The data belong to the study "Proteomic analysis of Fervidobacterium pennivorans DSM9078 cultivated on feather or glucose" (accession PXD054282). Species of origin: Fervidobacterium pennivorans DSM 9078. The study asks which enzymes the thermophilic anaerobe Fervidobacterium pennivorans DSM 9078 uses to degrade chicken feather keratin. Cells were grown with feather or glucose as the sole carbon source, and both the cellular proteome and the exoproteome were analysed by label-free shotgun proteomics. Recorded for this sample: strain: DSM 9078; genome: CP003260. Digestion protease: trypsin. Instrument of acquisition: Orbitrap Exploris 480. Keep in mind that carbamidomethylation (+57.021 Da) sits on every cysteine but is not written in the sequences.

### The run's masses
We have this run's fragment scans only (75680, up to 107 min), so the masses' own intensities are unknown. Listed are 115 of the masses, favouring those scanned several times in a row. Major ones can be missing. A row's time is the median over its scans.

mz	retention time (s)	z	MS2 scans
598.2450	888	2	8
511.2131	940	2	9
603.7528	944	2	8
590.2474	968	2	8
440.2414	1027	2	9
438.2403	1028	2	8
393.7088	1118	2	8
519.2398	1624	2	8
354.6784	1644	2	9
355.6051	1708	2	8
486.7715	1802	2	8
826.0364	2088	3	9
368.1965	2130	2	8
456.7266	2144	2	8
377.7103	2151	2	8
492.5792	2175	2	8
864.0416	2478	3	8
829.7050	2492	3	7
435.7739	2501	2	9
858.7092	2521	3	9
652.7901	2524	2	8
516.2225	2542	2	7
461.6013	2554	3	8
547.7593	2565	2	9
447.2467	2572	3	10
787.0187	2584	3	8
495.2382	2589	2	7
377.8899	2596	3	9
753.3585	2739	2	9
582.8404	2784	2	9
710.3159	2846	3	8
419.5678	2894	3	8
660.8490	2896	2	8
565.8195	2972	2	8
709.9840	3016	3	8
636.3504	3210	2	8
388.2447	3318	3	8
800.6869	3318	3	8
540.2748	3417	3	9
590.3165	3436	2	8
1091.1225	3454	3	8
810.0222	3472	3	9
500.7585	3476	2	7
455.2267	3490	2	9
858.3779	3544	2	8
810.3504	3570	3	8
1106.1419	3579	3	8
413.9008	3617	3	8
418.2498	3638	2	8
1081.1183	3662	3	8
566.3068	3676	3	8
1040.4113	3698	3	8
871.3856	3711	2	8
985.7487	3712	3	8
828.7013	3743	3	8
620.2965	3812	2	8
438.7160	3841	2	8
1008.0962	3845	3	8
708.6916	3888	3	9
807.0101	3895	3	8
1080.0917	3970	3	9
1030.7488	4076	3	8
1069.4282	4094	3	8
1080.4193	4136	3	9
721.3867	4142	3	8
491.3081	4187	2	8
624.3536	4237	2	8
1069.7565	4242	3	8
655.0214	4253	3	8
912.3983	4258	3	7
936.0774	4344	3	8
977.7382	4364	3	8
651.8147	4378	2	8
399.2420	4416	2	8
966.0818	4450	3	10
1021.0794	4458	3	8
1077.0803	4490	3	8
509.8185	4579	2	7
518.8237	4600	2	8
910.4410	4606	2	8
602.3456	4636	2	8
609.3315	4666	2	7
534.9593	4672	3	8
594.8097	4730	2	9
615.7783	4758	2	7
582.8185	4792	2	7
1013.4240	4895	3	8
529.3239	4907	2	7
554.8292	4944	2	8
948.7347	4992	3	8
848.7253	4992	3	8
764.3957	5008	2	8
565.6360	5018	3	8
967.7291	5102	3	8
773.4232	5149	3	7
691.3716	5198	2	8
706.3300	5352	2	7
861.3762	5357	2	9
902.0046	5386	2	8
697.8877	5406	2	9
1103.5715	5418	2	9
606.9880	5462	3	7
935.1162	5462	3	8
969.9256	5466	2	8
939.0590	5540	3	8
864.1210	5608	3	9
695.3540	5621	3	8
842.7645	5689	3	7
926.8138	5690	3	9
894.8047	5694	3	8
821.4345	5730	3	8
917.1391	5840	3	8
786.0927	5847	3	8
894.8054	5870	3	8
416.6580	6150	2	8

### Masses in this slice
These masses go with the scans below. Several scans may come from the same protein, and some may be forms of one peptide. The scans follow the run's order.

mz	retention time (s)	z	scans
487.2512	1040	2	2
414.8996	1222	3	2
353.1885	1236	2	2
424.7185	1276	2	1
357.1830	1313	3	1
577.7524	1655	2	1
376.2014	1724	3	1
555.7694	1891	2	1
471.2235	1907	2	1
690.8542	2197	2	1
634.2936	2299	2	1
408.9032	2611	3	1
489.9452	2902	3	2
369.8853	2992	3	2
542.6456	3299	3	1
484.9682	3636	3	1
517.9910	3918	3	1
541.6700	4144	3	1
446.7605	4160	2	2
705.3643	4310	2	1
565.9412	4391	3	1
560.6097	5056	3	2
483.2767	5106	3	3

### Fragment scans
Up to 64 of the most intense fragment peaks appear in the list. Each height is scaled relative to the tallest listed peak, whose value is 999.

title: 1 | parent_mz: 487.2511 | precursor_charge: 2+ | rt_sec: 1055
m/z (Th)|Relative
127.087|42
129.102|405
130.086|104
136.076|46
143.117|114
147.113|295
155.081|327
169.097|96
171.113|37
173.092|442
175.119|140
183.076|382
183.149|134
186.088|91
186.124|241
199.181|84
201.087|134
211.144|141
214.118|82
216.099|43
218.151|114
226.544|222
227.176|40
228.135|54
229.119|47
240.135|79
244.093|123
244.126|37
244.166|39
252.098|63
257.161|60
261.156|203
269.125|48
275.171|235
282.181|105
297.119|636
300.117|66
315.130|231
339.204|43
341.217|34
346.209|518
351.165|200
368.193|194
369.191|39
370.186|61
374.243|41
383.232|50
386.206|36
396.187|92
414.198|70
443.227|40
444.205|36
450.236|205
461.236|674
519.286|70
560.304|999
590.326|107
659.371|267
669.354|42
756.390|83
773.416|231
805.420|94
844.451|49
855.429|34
Best hit: EANVVDAGAK
Conf.: 99%
Close rivals: none found
Protein: DAK2 domain fusion protein YloV (Ferpe_0055, H9U9M4)
Explained peaks: 147.113 -> y1 | 218.151 -> y2 | 275.171 -> y3 | 346.209 -> y4 | 461.236 -> y5 | 560.304 -> y6 | 659.371 -> y7 | 773.416 -> y8 | 844.451 -> y9 | 201.087 -> b2 | 315.130 -> b3 | 414.198 -> b4 | 129.102 -> y1-H2O | 130.086 -> y1-NH3 | 257.161 -> y3-H2O | 443.227 -> y5-H2O | 444.205 -> y5-NH3 | 756.390 -> y8-NH3 | 183.076 -> b2-H2O | 297.119 -> b3-H2O | 396.187 -> b4-H2O | 173.092 -> a2 | 386.206 -> a4 | 186.088 -> int. AN | 186.124 -> int. NV-CO | 214.118 -> int. NV | 244.093 -> int. DAG

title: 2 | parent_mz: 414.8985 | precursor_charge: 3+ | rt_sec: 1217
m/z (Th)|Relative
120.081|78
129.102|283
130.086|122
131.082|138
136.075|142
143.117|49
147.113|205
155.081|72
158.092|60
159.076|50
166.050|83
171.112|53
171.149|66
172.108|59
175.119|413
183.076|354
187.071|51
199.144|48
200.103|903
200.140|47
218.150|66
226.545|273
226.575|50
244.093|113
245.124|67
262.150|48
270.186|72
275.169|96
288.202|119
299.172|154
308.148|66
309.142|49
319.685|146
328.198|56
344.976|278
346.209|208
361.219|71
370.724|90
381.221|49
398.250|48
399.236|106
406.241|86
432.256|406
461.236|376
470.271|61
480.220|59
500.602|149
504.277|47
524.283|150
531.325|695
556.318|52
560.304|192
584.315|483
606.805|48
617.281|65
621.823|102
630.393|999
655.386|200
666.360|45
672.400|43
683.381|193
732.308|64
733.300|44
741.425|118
Against scan 1, the neutral mass is about 269.19 Da heavier. Shared peaks include scan 1's y1, y2, y3, y4, y5 and y6. Shifted by that mass: that scan's b2 to 470.271 (b4 here), b3 to 584.315 (b5 here), b4 to 683.381 (b6 here).
Best hit: LREANVVDAGAK
Conf.: 99%
Close rivals: none found
Protein: DAK2 domain fusion protein YloV (Ferpe_0055, H9U9M4)
Explained peaks: 147.113 -> y1 | 218.150 -> y2 | 275.169 -> y3 | 346.209 -> y4 | 461.236 -> y5 | 560.304 -> y6 | 399.236 -> b3 | 470.271 -> b4 | 584.315 -> b5 | 683.381 -> b6 | 129.102 -> y1-H2O | 130.086 -> y1-NH3 | 200.140 -> y2-H2O | 328.198 -> y4-H2O | 381.221 -> b3-H2O | 666.360 -> b6-NH3 | 556.318 -> a5 | 655.386 -> a6 | 200.103 -> int. AGA | 244.093 -> int. DAG

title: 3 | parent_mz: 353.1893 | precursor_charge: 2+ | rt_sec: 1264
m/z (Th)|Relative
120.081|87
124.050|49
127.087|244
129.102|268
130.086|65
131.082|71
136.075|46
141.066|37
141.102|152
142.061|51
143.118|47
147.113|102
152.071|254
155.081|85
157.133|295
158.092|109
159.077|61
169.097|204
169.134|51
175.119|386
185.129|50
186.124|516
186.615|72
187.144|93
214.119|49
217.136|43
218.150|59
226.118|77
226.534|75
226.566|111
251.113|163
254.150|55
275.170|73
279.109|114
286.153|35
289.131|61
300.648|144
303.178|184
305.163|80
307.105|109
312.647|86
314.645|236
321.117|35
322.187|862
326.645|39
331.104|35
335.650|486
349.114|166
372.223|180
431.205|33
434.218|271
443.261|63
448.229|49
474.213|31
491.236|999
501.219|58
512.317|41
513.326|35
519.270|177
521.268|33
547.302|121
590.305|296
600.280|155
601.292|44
Best hit: GTLMGAR
Conf.: 90%
Close rivals: none found
Protein: DAK2 domain fusion protein YloV (Ferpe_0055, H9U9M4)
Explained peaks: 175.119 -> y1 | 303.178 -> y3 | 434.218 -> y4 | 547.302 -> y5 | 159.077 -> b2 | 158.092 -> y1-NH3 | 286.153 -> y3-NH3 | 141.066 -> b2-H2O | 254.150 -> b3-H2O | 131.082 -> a2

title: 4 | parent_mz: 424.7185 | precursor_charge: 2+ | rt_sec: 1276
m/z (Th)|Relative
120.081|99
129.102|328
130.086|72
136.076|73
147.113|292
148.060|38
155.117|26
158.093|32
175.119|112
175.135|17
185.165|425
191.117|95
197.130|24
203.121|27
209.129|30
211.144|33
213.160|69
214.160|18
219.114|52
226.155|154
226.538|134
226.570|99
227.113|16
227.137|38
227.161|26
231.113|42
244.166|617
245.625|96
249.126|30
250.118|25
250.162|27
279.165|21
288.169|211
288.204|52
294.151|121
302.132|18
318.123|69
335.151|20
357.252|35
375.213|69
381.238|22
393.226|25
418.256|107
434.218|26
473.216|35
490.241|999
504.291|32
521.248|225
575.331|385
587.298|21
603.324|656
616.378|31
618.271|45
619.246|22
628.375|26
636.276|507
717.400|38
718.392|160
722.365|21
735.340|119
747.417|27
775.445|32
Best hit: LVDSVCR
Conf.: 99%
Close rivals: none found
Protein: Domain HDIG-containing protein (Ferpe_1269, H9UCV6)
Explained peaks: 175.119 -> y1 | 335.151 -> y2 | 434.218 -> y3 | 521.248 -> y4 | 636.276 -> y5 | 735.340 -> y6 | 213.160 -> b2 | 158.093 -> y1-NH3 | 318.123 -> y2-NH3 | 618.271 -> y5-H2O | 619.246 -> y5-NH3 | 185.165 -> a2 | 302.132 -> int. VDS | 214.160 -> b2 isotope

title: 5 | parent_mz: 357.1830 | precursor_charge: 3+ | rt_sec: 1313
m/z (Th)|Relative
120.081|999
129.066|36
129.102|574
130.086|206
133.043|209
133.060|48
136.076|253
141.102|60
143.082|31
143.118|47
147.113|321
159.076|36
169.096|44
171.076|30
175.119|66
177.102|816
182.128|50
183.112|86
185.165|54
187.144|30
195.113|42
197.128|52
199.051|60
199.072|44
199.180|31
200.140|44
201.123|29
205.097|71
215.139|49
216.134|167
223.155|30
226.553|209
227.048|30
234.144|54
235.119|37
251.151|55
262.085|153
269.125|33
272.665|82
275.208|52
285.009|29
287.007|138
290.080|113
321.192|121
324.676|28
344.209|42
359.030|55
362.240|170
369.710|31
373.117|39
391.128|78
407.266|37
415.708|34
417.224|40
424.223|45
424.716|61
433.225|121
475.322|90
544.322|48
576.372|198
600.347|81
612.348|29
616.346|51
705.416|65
Best hit: GFCETLSKK
Conf.: 99%
Close rivals: none found
Protein: DAK2 domain fusion protein YloV (Ferpe_0055, H9U9M4)
Explained peaks: 147.113 -> y1 | 275.208 -> y2 | 362.240 -> y3 | 475.322 -> y4 | 576.372 -> y5 | 705.416 -> y6 | 433.225 -> y7²⁺ | 205.097 -> b2 | 129.102 -> y1-H2O | 130.086 -> y1-NH3 | 344.209 -> y6-H2O²⁺ | 424.223 -> y7-H2O²⁺ | 424.716 -> y7-NH3²⁺ | 177.102 -> a2 | 183.112 -> int. LS-H2O | 187.144 -> int. TL-CO | 197.128 -> int. TL-H2O | 201.123 -> int. LS | 215.139 -> int. TL | 216.134 -> int. SK | 262.085 -> int. CE-CO | 290.080 -> int. CE | 373.117 -> int. CET-H2O | 391.128 -> int. CET | 120.081 -> F immonium | 133.043 -> C(cam) immonium

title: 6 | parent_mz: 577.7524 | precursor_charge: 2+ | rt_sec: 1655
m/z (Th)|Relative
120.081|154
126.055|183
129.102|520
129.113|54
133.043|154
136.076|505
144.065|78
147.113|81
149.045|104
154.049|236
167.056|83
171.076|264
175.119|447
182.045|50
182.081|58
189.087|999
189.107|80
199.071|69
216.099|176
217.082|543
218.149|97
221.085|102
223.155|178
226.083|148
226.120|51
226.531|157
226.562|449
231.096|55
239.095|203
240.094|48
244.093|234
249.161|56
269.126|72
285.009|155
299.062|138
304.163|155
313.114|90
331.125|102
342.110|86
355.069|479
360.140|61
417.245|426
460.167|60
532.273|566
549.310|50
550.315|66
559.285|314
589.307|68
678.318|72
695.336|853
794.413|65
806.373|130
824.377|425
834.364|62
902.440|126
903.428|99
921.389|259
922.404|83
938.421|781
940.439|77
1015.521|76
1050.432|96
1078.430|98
Best hit: SENEYDIER
Conf.: 99%
Close rivals: none found
Protein: Domain HDIG-containing protein (Ferpe_1269, H9UCV6)
Explained peaks: 175.119 -> y1 | 304.163 -> y2 | 417.245 -> y3 | 532.273 -> y4 | 695.336 -> y5 | 824.377 -> y6 | 938.421 -> y7 | 217.082 -> b2 | 331.125 -> b3 | 460.167 -> b4 | 806.373 -> y6-H2O | 921.389 -> y7-NH3 | 1050.432 -> y8-NH3 | 199.071 -> b2-H2O | 313.114 -> b3-H2O | 189.087 -> a2 | 216.099 -> int. EN-CO | 226.083 -> int. EN-H2O | 244.093 -> int. EN | 129.113 -> R immonium | 136.076 -> Y immonium

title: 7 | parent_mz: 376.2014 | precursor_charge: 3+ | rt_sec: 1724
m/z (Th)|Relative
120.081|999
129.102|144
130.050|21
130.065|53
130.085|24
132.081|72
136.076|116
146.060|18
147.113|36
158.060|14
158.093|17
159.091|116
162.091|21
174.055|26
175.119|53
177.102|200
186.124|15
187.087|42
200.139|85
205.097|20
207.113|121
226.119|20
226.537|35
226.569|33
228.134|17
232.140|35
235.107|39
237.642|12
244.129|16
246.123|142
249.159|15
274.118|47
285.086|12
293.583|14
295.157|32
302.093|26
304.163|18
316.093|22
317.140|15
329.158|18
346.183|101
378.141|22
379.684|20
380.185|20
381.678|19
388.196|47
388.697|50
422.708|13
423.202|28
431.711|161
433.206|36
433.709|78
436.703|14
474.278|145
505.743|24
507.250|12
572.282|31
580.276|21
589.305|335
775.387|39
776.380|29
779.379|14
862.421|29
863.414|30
Best hit: GKVVYFEER
Conf.: 95%
Close rivals: none found
Protein: Domain HDIG-containing protein (Ferpe_1269, H9UCV6)
Explained peaks: 175.119 -> y1 | 304.163 -> y2 | 433.206 -> y3 | 580.276 -> y4 | 186.124 -> b2 | 158.093 -> y1-NH3 | 120.081 -> F immonium | 136.076 -> Y immonium

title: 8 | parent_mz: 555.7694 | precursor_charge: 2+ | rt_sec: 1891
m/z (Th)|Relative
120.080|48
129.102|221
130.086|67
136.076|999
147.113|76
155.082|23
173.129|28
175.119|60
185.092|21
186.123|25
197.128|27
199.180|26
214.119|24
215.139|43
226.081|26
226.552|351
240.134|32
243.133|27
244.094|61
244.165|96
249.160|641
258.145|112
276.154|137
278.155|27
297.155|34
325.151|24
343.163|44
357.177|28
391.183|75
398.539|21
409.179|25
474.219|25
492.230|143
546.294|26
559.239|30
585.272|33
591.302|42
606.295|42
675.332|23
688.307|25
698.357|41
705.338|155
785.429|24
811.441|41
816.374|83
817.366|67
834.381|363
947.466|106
Best hit: YLENVTDEK
Conf.: 99%
Close rivals: none found
Protein: DAK2 domain fusion protein YloV (Ferpe_0055, H9U9M4)
Explained peaks: 147.113 -> y1 | 276.154 -> y2 | 391.183 -> y3 | 492.230 -> y4 | 591.302 -> y5 | 705.338 -> y6 | 834.381 -> y7 | 947.466 -> y8 | 129.102 -> y1-H2O | 130.086 -> y1-NH3 | 258.145 -> y2-H2O | 474.219 -> y4-H2O | 688.307 -> y6-NH3 | 816.374 -> y7-H2O | 409.179 -> y7-NH3²⁺ | 817.366 -> b7-H2O | 249.160 -> a2 | 186.123 -> int. NV-CO | 214.119 -> int. NV | 215.139 -> int. LE-CO | 226.081 -> int. EN-H2O | 243.133 -> int. LE | 244.094 -> int. EN | 325.151 -> int. ENV-H2O | 343.163 -> int. ENV | 357.177 -> int. LEN | 136.076 -> Y immonium

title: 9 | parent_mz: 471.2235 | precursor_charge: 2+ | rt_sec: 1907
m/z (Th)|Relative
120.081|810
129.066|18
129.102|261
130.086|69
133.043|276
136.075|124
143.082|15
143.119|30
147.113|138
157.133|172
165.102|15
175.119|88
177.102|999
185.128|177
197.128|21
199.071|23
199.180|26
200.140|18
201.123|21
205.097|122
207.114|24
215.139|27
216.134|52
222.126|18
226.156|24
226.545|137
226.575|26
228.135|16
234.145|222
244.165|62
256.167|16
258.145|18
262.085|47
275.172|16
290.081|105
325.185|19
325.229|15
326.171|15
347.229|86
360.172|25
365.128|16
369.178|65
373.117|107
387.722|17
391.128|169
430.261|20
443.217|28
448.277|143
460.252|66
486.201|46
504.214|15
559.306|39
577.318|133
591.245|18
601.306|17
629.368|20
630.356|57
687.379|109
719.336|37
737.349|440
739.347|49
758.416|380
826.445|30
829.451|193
Compared with scan 5, this peptide measures about 128.09 Da lighter. The peaks in common include scan 5's b2 and y1. Shifted by that mass, divided by the ion's charge: that scan's y3 to 234.145 (y2 here), y4 to 347.229 (y3 here), y5 to 448.277 (y4 here), y6 to 577.318 (y5 here), y7²⁺ to 369.178 (y6²⁺ here).
Best hit: GFCETLSK
Conf.: 99%
Close rivals: none found
Protein: DAK2 domain fusion protein YloV (Ferpe_0055, H9U9M4)
Explained peaks: 147.113 -> y1 | 234.145 -> y2 | 347.229 -> y3 | 448.277 -> y4 | 577.318 -> y5 | 737.349 -> y6 | 369.178 -> y6²⁺ | 205.097 -> b2 | 365.128 -> b3 | 129.102 -> y1-H2O | 130.086 -> y1-NH3 | 216.134 -> y2-H2O | 430.261 -> y4-H2O | 559.306 -> y5-H2O | 719.336 -> y6-H2O | 360.172 -> y6-H2O²⁺ | 177.102 -> a2 | 197.128 -> int. TL-H2O | 201.123 -> int. LS | 215.139 -> int. TL | 262.085 -> int. CE-CO | 290.081 -> int. CE | 373.117 -> int. CET-H2O | 391.128 -> int. CET | 504.214 -> int. CETL | 120.081 -> F immonium | 133.043 -> C(cam) immonium
Probable second peptide in the scan: IAAGGIGVER (2+, m/z 471.77): 175.119 -> y1 | 185.128 -> b2 | 256.167 -> b3 | 460.252 -> y4 | 630.356 -> y6 | 687.379 -> y7 | 758.416 -> y8 | 829.451 -> y9

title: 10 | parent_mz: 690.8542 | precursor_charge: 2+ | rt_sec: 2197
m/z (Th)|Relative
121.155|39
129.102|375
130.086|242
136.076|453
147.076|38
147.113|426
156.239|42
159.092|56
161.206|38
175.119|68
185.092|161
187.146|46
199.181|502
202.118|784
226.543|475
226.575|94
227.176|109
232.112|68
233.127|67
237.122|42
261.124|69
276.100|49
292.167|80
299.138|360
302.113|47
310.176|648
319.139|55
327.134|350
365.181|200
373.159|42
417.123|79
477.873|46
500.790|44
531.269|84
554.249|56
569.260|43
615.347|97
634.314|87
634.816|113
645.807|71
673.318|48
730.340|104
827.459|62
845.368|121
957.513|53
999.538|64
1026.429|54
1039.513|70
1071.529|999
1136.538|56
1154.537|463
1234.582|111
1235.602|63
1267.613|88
Best hit: LIDTIRDEDYK
Conf.: 99%
Close rivals: none found
Protein: Domain HDIG-containing protein (Ferpe_1269, H9UCV6)
Explained peaks: 147.113 -> y1 | 310.176 -> y2 | 554.249 -> y4 | 1039.513 -> y8 | 1154.537 -> y9 | 1267.613 -> y10 | 634.314 -> y10²⁺ | 227.176 -> b2 | 827.459 -> b7 | 1071.529 -> b9 | 1234.582 -> b10 | 129.102 -> y1-H2O | 130.086 -> y1-NH3 | 292.167 -> y2-H2O | 1136.538 -> y9-H2O | 569.260 -> y9-NH3²⁺ | 199.181 -> a2 | 136.076 -> Y immonium | 634.816 -> y10²⁺ isotope

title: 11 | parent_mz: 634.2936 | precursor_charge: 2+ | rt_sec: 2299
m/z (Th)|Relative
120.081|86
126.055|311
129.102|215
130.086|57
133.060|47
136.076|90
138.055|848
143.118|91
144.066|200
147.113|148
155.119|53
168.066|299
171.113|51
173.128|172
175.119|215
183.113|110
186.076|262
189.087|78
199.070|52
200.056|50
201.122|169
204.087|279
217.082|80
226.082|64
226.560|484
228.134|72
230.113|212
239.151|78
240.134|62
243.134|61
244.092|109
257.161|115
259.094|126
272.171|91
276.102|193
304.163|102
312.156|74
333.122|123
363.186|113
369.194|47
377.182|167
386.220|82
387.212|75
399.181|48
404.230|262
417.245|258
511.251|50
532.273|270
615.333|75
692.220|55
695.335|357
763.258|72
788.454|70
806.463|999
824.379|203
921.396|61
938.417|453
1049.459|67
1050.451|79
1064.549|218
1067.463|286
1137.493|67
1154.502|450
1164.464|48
Compared with scan 6, the neutral mass is about 113.08 Da heavier. The peaks in common include that scan's y1, y2, y3, y4, y5, y6 and y7.
Best hit: LSENEYDIER
Conf.: 99%
Close rivals: none found
Protein: Domain HDIG-containing protein (Ferpe_1269, H9UCV6)
Explained peaks: 175.119 -> y1 | 304.163 -> y2 | 417.245 -> y3 | 532.273 -> y4 | 695.335 -> y5 | 824.379 -> y6 | 938.417 -> y7 | 1067.463 -> y8 | 1154.502 -> y9 | 201.122 -> b2 | 921.396 -> y7-NH3 | 1049.459 -> y8-H2O | 1050.451 -> y8-NH3 | 183.113 -> b2-H2O | 312.156 -> b3-H2O | 173.128 -> a2 | 136.076 -> Y immonium

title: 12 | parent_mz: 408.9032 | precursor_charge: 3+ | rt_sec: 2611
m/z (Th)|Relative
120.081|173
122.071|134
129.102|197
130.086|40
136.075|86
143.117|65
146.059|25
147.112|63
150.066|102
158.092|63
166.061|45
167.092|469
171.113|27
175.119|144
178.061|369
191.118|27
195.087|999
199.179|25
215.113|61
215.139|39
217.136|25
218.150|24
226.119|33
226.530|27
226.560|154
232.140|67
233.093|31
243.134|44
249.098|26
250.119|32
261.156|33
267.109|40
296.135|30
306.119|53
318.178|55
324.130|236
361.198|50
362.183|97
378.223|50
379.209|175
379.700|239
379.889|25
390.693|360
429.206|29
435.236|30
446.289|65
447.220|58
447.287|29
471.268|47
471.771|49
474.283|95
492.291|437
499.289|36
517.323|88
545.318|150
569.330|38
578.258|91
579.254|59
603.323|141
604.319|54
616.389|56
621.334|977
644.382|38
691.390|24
Best hit: GGLLEHSLTVAK
Conf.: 90%
Close rivals: none found
Protein: Domain HDIG-containing protein (Ferpe_1269, H9UCV6)
Explained peaks: 147.112 -> y1 | 218.150 -> y2 | 378.223 -> y7²⁺ | 499.289 -> y9²⁺ | 129.102 -> y1-H2O | 130.086 -> y1-NH3

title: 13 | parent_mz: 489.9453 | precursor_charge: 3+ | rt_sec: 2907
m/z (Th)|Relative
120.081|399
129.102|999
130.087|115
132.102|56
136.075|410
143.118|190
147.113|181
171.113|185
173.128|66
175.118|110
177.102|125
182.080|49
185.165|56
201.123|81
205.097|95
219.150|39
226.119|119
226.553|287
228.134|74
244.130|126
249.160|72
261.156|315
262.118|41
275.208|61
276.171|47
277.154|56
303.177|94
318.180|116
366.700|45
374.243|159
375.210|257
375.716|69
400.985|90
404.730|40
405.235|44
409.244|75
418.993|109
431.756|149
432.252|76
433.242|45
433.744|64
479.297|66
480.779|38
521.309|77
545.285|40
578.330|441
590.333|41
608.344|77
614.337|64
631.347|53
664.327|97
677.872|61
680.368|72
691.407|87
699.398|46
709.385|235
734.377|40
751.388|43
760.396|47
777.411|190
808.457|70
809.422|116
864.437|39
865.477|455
Best hit: IKKDEYLGFLNK
Conf.: 99%
Close rivals: none found
Protein: DAK2 domain fusion protein YloV (Ferpe_0055, H9U9M4)
Explained peaks: 147.113 -> y1 | 261.156 -> y2 | 374.243 -> y3 | 521.309 -> y4 | 578.330 -> y5 | 691.407 -> y6 | 677.872 -> y11²⁺ | 777.411 -> b6 | 129.102 -> y1-H2O | 130.087 -> y1-NH3 | 244.130 -> y2-NH3 | 760.396 -> b6-NH3 | 318.180 -> int. LGF | 120.081 -> F immonium | 136.075 -> Y immonium

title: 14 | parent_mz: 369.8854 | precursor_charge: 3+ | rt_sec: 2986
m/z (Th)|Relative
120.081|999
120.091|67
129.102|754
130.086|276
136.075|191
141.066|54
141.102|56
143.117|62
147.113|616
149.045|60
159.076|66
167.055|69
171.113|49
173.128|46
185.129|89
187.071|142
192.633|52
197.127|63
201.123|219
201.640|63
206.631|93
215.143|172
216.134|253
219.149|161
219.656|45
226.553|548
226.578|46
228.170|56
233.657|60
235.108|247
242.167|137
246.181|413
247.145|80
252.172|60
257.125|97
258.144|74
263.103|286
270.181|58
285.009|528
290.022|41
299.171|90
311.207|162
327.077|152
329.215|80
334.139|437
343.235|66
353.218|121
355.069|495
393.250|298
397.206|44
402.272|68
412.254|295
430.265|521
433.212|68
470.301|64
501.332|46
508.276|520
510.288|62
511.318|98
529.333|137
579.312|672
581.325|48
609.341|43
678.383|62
Best hit: SKLTVADFVK
Conf.: 99%
Close rivals: none found
Protein: DAK2 domain fusion protein YloV (Ferpe_0055, H9U9M4)
Explained peaks: 147.113 -> y1 | 246.181 -> y2 | 393.250 -> y3 | 197.127 -> y3²⁺ | 508.276 -> y4 | 579.312 -> y5 | 678.383 -> y6 | 216.134 -> b2 | 329.215 -> b3 | 430.265 -> b4 | 529.333 -> b5 | 129.102 -> y1-H2O | 130.086 -> y1-NH3 | 228.170 -> y2-H2O | 311.207 -> b3-H2O | 412.254 -> b4-H2O | 206.631 -> b4-H2O²⁺ | 511.318 -> b5-H2O | 402.272 -> a4 | 143.117 -> int. VA-CO | 159.076 -> int. AD-CO | 171.113 -> int. VA | 173.128 -> int. TV-CO | 187.071 -> int. AD | 201.123 -> int. TV | 219.149 -> int. FV-CO | 235.108 -> int. DF-CO | 247.145 -> int. FV | 263.103 -> int. DF | 334.139 -> int. ADF | 343.235 -> int. KLT | 120.081 -> F immonium

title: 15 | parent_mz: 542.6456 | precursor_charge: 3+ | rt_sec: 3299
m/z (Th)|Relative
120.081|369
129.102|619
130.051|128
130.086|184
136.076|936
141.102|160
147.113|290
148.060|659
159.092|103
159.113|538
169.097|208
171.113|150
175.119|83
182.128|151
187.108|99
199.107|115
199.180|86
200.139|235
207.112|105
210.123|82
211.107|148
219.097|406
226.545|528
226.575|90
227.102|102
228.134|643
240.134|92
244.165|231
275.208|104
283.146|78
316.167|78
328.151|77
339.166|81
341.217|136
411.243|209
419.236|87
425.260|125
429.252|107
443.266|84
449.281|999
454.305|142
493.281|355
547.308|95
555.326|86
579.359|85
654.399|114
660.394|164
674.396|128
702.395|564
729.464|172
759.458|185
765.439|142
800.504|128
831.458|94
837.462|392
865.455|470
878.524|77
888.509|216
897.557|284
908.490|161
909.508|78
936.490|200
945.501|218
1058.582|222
Best hit: VQINILNEQDAIKK
Conf.: 99%
Close rivals: none found
Protein: Domain HDIG-containing protein (Ferpe_1269, H9UCV6)
Explained peaks: 147.113 -> y1 | 275.208 -> y2 | 831.458 -> y7 | 945.501 -> y8 | 1058.582 -> y9 | 228.134 -> b2 | 341.217 -> b3 | 129.102 -> y1-H2O | 130.086 -> y1-NH3 | 210.123 -> b2-H2O | 211.107 -> b2-NH3 | 200.139 -> a2

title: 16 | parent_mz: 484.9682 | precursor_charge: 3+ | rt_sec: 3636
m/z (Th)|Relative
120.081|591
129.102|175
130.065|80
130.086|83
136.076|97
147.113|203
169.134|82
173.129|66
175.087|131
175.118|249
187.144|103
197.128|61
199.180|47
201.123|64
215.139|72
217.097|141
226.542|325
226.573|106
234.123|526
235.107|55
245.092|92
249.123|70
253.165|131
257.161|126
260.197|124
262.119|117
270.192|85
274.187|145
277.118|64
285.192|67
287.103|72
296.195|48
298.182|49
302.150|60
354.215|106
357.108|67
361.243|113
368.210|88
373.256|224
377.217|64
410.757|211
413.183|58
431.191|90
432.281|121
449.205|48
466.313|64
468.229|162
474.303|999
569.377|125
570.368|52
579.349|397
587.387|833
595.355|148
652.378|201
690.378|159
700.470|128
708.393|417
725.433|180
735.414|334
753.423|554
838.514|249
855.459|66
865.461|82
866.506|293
Best hit: LRPVEGTILTVVR
Conf.: 99%
Close rivals: none found
Protein: DAK2 domain fusion protein YloV (Ferpe_0055, H9U9M4)
Explained peaks: 175.118 -> y1 | 274.187 -> y2 | 373.256 -> y3 | 474.303 -> y4 | 587.387 -> y5 | 700.470 -> y6 | 270.192 -> b2 | 466.313 -> b4 | 595.355 -> b5 | 298.182 -> b5²⁺ | 652.378 -> b6 | 753.423 -> b7 | 377.217 -> b7²⁺ | 866.506 -> b8 | 257.161 -> y2-NH3 | 569.377 -> y5-H2O | 285.192 -> y5-H2O²⁺ | 253.165 -> b2-NH3 | 735.414 -> b7-H2O | 368.210 -> b7-H2O²⁺ | 725.433 -> a7 | 838.514 -> a8 | 169.134 -> int. PV-CO | 173.129 -> int. TV-CO | 187.144 -> int. TI-CO | 197.128 -> int. PV | 201.123 -> int. TV | 215.139 -> int. TI

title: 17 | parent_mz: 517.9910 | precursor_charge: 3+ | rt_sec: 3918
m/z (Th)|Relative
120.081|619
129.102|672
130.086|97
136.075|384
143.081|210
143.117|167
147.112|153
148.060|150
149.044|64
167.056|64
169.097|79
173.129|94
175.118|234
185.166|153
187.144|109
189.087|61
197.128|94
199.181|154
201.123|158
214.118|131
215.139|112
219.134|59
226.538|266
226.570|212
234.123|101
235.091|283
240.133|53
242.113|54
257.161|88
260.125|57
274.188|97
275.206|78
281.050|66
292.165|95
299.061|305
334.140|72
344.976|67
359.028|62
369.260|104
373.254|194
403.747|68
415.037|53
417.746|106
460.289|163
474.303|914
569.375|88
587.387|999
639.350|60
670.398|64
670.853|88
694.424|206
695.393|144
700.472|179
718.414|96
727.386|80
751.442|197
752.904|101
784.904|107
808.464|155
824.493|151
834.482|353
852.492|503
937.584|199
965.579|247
Compared with scan 16, this peptide measures about 99.07 Da heavier. Recurring here: scan 16's y1, y2, y3, y4, y5 and y6. Shifted by that mass: scan 16's b2 to 369.260 (b3 here), b5 to 694.424 (b6 here), b6 to 751.442 (b7 here), b7 to 852.492 (b8 here), b8 to 965.579 (b9 here).
Best hit: VLRPVEGTILTVVR
Conf.: 99%
Close rivals: none found
Protein: DAK2 domain fusion protein YloV (Ferpe_0055, H9U9M4)
Explained peaks: 175.118 -> y1 | 274.188 -> y2 | 373.254 -> y3 | 474.303 -> y4 | 587.387 -> y5 | 700.472 -> y6 | 670.398 -> y12²⁺ | 369.260 -> b3 | 694.424 -> b6 | 751.442 -> b7 | 852.492 -> b8 | 965.579 -> b9 | 257.161 -> y2-NH3 | 569.375 -> y5-H2O | 834.482 -> b8-H2O | 417.746 -> b8-H2O²⁺ | 185.166 -> a2 | 824.493 -> a8 | 937.584 -> a9 | 173.129 -> int. TV-CO | 187.144 -> int. TI-CO | 197.128 -> int. PV | 201.123 -> int. TV | 215.139 -> int. TI

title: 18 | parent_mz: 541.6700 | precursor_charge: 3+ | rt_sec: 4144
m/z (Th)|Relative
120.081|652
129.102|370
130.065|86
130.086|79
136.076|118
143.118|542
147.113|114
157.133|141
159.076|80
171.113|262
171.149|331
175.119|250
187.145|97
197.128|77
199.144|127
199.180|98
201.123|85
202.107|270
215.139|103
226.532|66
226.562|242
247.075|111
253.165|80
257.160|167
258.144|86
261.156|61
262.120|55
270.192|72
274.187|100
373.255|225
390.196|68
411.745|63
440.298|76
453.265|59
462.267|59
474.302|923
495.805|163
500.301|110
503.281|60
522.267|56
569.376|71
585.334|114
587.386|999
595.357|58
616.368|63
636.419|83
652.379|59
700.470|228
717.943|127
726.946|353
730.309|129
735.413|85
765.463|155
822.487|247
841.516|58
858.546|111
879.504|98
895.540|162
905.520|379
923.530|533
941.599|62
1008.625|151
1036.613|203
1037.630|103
Against scan 17, this peptide measures about 71.04 Da heavier. The peaks in common include scan 17's y1, y2, y3, y4, y5 and y6. Shifted by that mass: scan 17's b3 to 440.298 (b4 here), b6 to 765.463 (b7 here), b7 to 822.487 (b8 here), b8 to 923.530 (b9 here), b9 to 1036.613 (b10 here).
Best hit: AVLRPVEGTILTVVR
Conf.: 99%
Close rivals: none found
Protein: DAK2 domain fusion protein YloV (Ferpe_0055, H9U9M4)
Explained peaks: 175.119 -> y1 | 274.187 -> y2 | 373.255 -> y3 | 474.302 -> y4 | 587.386 -> y5 | 700.470 -> y6 | 858.546 -> y8 | 726.946 -> y13²⁺ | 171.113 -> b2 | 440.298 -> b4 | 636.419 -> b6 | 765.463 -> b7 | 822.487 -> b8 | 411.745 -> b8²⁺ | 923.530 -> b9 | 462.267 -> b9²⁺ | 1036.613 -> b10 | 257.160 -> y2-NH3 | 569.376 -> y5-H2O | 841.516 -> y8-NH3 | 717.943 -> y13-H2O²⁺ | 905.520 -> b9-H2O | 453.265 -> b9-H2O²⁺ | 143.118 -> a2 | 895.540 -> a9 | 1008.625 -> a10 | 159.076 -> int. GT | 171.149 -> int. VV-CO | 187.145 -> int. TI-CO | 197.128 -> int. PV | 199.144 -> int. VV | 201.123 -> int. TV | 215.139 -> int. TI | 270.192 -> int. LR

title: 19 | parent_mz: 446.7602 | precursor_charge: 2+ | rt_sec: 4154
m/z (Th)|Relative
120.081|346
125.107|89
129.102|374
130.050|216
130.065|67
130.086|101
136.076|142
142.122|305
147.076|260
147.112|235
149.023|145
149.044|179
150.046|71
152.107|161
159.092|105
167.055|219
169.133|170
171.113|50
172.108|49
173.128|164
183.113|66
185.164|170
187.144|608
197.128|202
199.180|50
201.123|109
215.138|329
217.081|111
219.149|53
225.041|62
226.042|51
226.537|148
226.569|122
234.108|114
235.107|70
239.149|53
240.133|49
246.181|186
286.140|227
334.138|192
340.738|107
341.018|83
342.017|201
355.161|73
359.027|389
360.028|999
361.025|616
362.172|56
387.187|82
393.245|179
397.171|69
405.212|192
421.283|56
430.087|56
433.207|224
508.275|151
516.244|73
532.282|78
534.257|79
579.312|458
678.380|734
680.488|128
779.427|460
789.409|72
Against scan 14, the neutral mass is about 215.13 Da lighter. Recurring here: that scan's y1, y2, y3, y4, y5 and y6. Moved by the same mass: scan 14's b4 to 215.138 (b2 here).
Best hit: LTVADFVK
Conf.: 99%
Close rivals: none found
Protein: DAK2 domain fusion protein YloV (Ferpe_0055, H9U9M4)
Explained peaks: 147.112 -> y1 | 246.181 -> y2 | 393.245 -> y3 | 508.275 -> y4 | 579.312 -> y5 | 678.380 -> y6 | 779.427 -> y7 | 215.138 -> b2 | 129.102 -> y1-H2O | 130.086 -> y1-NH3 | 197.128 -> b2-H2O | 187.144 -> a2 | 286.140 -> int. VAD | 334.138 -> int. ADF | 362.172 -> int. DFV | 387.187 -> int. TVAD | 433.207 -> int. VADF | 120.081 -> F immonium

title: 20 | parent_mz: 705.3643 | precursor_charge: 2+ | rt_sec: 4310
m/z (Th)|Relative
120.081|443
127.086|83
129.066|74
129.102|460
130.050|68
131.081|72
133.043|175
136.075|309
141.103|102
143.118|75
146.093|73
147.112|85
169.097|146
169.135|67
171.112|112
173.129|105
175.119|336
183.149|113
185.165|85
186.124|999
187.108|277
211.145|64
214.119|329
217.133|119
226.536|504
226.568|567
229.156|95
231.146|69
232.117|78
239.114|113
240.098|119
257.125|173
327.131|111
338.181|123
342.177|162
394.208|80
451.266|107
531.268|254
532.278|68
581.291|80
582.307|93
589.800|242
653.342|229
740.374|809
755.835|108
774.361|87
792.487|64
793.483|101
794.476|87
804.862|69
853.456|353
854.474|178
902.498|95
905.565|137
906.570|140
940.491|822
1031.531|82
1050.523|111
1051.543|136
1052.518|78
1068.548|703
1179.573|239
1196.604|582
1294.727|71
Best hit: NVQQSISAMIYR
Conf.: 99%
Close rivals: none found
Protein: DAK2 domain fusion protein YloV (Ferpe_0055, H9U9M4)
Explained peaks: 175.119 -> y1 | 338.181 -> y2 | 451.266 -> y3 | 582.307 -> y4 | 653.342 -> y5 | 740.374 -> y6 | 853.456 -> y7 | 940.491 -> y8 | 1068.548 -> y9 | 1196.604 -> y10 | 214.119 -> b2 | 342.177 -> b3 | 1179.573 -> y10-NH3 | 589.800 -> y10-H2O²⁺ | 186.124 -> a2 | 257.125 -> int. QQ | 136.075 -> Y immonium

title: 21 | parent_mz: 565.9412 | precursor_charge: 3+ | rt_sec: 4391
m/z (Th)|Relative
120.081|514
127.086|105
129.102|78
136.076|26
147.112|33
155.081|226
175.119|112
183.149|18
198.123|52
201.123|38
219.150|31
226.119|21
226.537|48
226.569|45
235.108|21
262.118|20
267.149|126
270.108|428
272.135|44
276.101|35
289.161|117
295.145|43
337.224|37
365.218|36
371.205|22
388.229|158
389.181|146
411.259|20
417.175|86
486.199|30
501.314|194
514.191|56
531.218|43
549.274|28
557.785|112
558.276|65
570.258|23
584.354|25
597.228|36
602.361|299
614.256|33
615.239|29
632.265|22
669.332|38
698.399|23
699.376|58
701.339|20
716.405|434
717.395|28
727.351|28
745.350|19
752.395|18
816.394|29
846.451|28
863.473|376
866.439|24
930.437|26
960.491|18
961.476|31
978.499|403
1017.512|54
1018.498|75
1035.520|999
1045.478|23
Best hit: FFVEDKNFVEM[+15.9949]FK
Conf.: 90%
Close rivals: none found
Protein: Domain HDIG-containing protein (Ferpe_1269, H9UCV6)
Explained peaks: 147.112 -> y1 | 570.258 -> y4 | 669.332 -> y5 | 816.394 -> y6 | 930.437 -> y7 | 701.339 -> y11²⁺ | 295.145 -> b2 | 129.102 -> y1-H2O | 752.395 -> y6-CH4SO | 866.439 -> y7-CH4SO | 267.149 -> a2 | 120.081 -> F immonium

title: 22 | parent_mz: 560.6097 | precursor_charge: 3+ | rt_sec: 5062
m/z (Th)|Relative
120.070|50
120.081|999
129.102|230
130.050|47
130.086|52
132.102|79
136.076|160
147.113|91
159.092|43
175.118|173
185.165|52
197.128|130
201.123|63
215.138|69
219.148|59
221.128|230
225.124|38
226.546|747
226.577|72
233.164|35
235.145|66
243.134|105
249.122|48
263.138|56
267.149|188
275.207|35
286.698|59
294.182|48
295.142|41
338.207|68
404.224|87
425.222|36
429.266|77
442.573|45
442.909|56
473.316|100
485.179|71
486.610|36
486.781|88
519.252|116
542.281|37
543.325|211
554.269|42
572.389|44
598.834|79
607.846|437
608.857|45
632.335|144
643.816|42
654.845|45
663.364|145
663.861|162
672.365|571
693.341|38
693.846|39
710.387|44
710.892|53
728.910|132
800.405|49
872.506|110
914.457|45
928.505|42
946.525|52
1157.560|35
Relative to scan 21, the neutral mass is about 15.99 Da lighter. Shared peaks include that scan's b2 and y1. Shifted by that mass, divided by the ion's charge: that scan's y4 to 554.269, y6 to 800.405, y7 to 914.457, y11²⁺ to 693.341.
Best hit: FFVEDKNFVEMFK
Conf.: 99%
Close rivals: none found
Protein: Domain HDIG-containing protein (Ferpe_1269, H9UCV6)
Explained peaks: 147.113 -> y1 | 294.182 -> y2 | 425.222 -> y3 | 554.269 -> y4 | 800.405 -> y6 | 914.457 -> y7 | 1157.560 -> y9 | 643.816 -> y10²⁺ | 693.341 -> y11²⁺ | 295.142 -> b2 | 129.102 -> y1-H2O | 130.086 -> y1-NH3 | 267.149 -> a2 | 120.081 -> F immonium | 693.846 -> y11²⁺ isotope
Probable second peptide in the scan: KFLLELDSVLDTQR (3+, m/z 559.64): 175.118 -> y1 | 404.224 -> y3 | 519.252 -> y4 | 632.335 -> y5 | 946.525 -> b8

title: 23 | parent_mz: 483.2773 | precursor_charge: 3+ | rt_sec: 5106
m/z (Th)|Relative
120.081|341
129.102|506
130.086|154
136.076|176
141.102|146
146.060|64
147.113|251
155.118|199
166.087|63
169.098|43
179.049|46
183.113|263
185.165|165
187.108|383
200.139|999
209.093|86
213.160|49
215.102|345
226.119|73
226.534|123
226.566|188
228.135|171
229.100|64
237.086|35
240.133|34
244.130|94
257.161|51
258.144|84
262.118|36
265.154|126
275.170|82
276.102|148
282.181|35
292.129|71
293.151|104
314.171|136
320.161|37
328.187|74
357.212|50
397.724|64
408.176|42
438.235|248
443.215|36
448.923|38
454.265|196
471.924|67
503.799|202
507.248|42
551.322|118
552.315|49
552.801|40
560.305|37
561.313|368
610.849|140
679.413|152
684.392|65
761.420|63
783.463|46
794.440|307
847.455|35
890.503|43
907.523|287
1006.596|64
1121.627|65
Best hit: NLVDVLDKIYQK
Conf.: 99%
Close rivals: none found
Protein: DAK2 domain fusion protein YloV (Ferpe_0055, H9U9M4)
Explained peaks: 147.113 -> y1 | 275.170 -> y2 | 438.235 -> y3 | 551.322 -> y4 | 679.413 -> y5 | 794.440 -> y6 | 397.724 -> y6²⁺ | 907.523 -> y7 | 454.265 -> y7²⁺ | 1006.596 -> y8 | 503.799 -> y8²⁺ | 1121.627 -> y9 | 561.313 -> y9²⁺ | 610.849 -> y10²⁺ | 228.135 -> b2 | 129.102 -> y1-H2O | 130.086 -> y1-NH3 | 257.161 -> y2-H2O | 258.144 -> y2-NH3 | 890.503 -> y7-NH3 | 552.801 -> y9-NH3²⁺ | 200.139 -> a2 | 185.165 -> int. LV-CO | 187.108 -> int. VD-CO | 213.160 -> int. LV | 215.102 -> int. VD | 244.130 -> int. DK | 292.129 -> int. YQ | 314.171 -> int. VDV | 328.187 -> int. LVD | 357.212 -> int. LDK | 443.215 -> int. DVLD | 136.076 -> Y immonium

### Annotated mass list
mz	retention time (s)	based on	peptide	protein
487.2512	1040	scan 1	EANVVDAGAK	DAK2 domain fusion protein YloV (H9U9M4)
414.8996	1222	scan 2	LREANVVDAGAK	DAK2 domain fusion protein YloV (H9U9M4)
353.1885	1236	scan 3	GTLMGAR	DAK2 domain fusion protein YloV (H9U9M4)
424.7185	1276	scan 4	LVDSVCR	Domain HDIG-containing protein (H9UCV6)
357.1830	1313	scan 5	GFCETLSKK	DAK2 domain fusion protein YloV (H9U9M4)
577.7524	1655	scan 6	SENEYDIER	Domain HDIG-containing protein (H9UCV6)
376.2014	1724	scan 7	GKVVYFEER	Domain HDIG-containing protein (H9UCV6)
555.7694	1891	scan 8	YLENVTDEK	DAK2 domain fusion protein YloV (H9U9M4)
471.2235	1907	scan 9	GFCETLSK	DAK2 domain fusion protein YloV (H9U9M4)
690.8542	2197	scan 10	LIDTIRDEDYK	Domain HDIG-containing protein (H9UCV6)
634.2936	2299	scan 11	LSENEYDIER	Domain HDIG-containing protein (H9UCV6)
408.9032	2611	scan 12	GGLLEHSLTVAK	Domain HDIG-containing protein (H9UCV6)
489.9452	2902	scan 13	IKKDEYLGFLNK	DAK2 domain fusion protein YloV (H9U9M4)
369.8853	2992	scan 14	SKLTVADFVK	DAK2 domain fusion protein YloV (H9U9M4)
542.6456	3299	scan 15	VQINILNEQDAIKK	Domain HDIG-containing protein (H9UCV6)
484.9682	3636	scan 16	LRPVEGTILTVVR	DAK2 domain fusion protein YloV (H9U9M4)
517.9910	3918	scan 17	VLRPVEGTILTVVR	DAK2 domain fusion protein YloV (H9U9M4)
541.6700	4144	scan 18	AVLRPVEGTILTVVR	DAK2 domain fusion protein YloV (H9U9M4)
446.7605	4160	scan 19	LTVADFVK	DAK2 domain fusion protein YloV (H9U9M4)
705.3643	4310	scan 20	NVQQSISAMIYR	DAK2 domain fusion protein YloV (H9U9M4)
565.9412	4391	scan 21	FFVEDKNFVEM[+15.9949]FK	Domain HDIG-containing protein (H9UCV6)
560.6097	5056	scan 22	FFVEDKNFVEMFK	Domain HDIG-containing protein (H9UCV6)
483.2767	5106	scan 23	NLVDVLDKIYQK	DAK2 domain fusion protein YloV (H9U9M4)

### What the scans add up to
- Scans 1, 2, 3, 5, 8, 9, 13, 14, 16, 17, 18, 19, 20 and 23: 14 peptides of DAK2 domain fusion protein YloV (Ferpe_0055, H9U9M4). These scans cover residues 55-63, 74-80, 93-111, 123-137, 177-188, 404-415, 453-464 and 472-483 of its 538 residues.
- Scans 4, 6, 7, 10, 11, 12, 15, 21 and 22: 8 peptides of Domain HDIG-containing protein (Ferpe_1269, H9UCV6). These scans cover residues 84-116, 134-144, 150-162 and 176-194 of its 327 residues.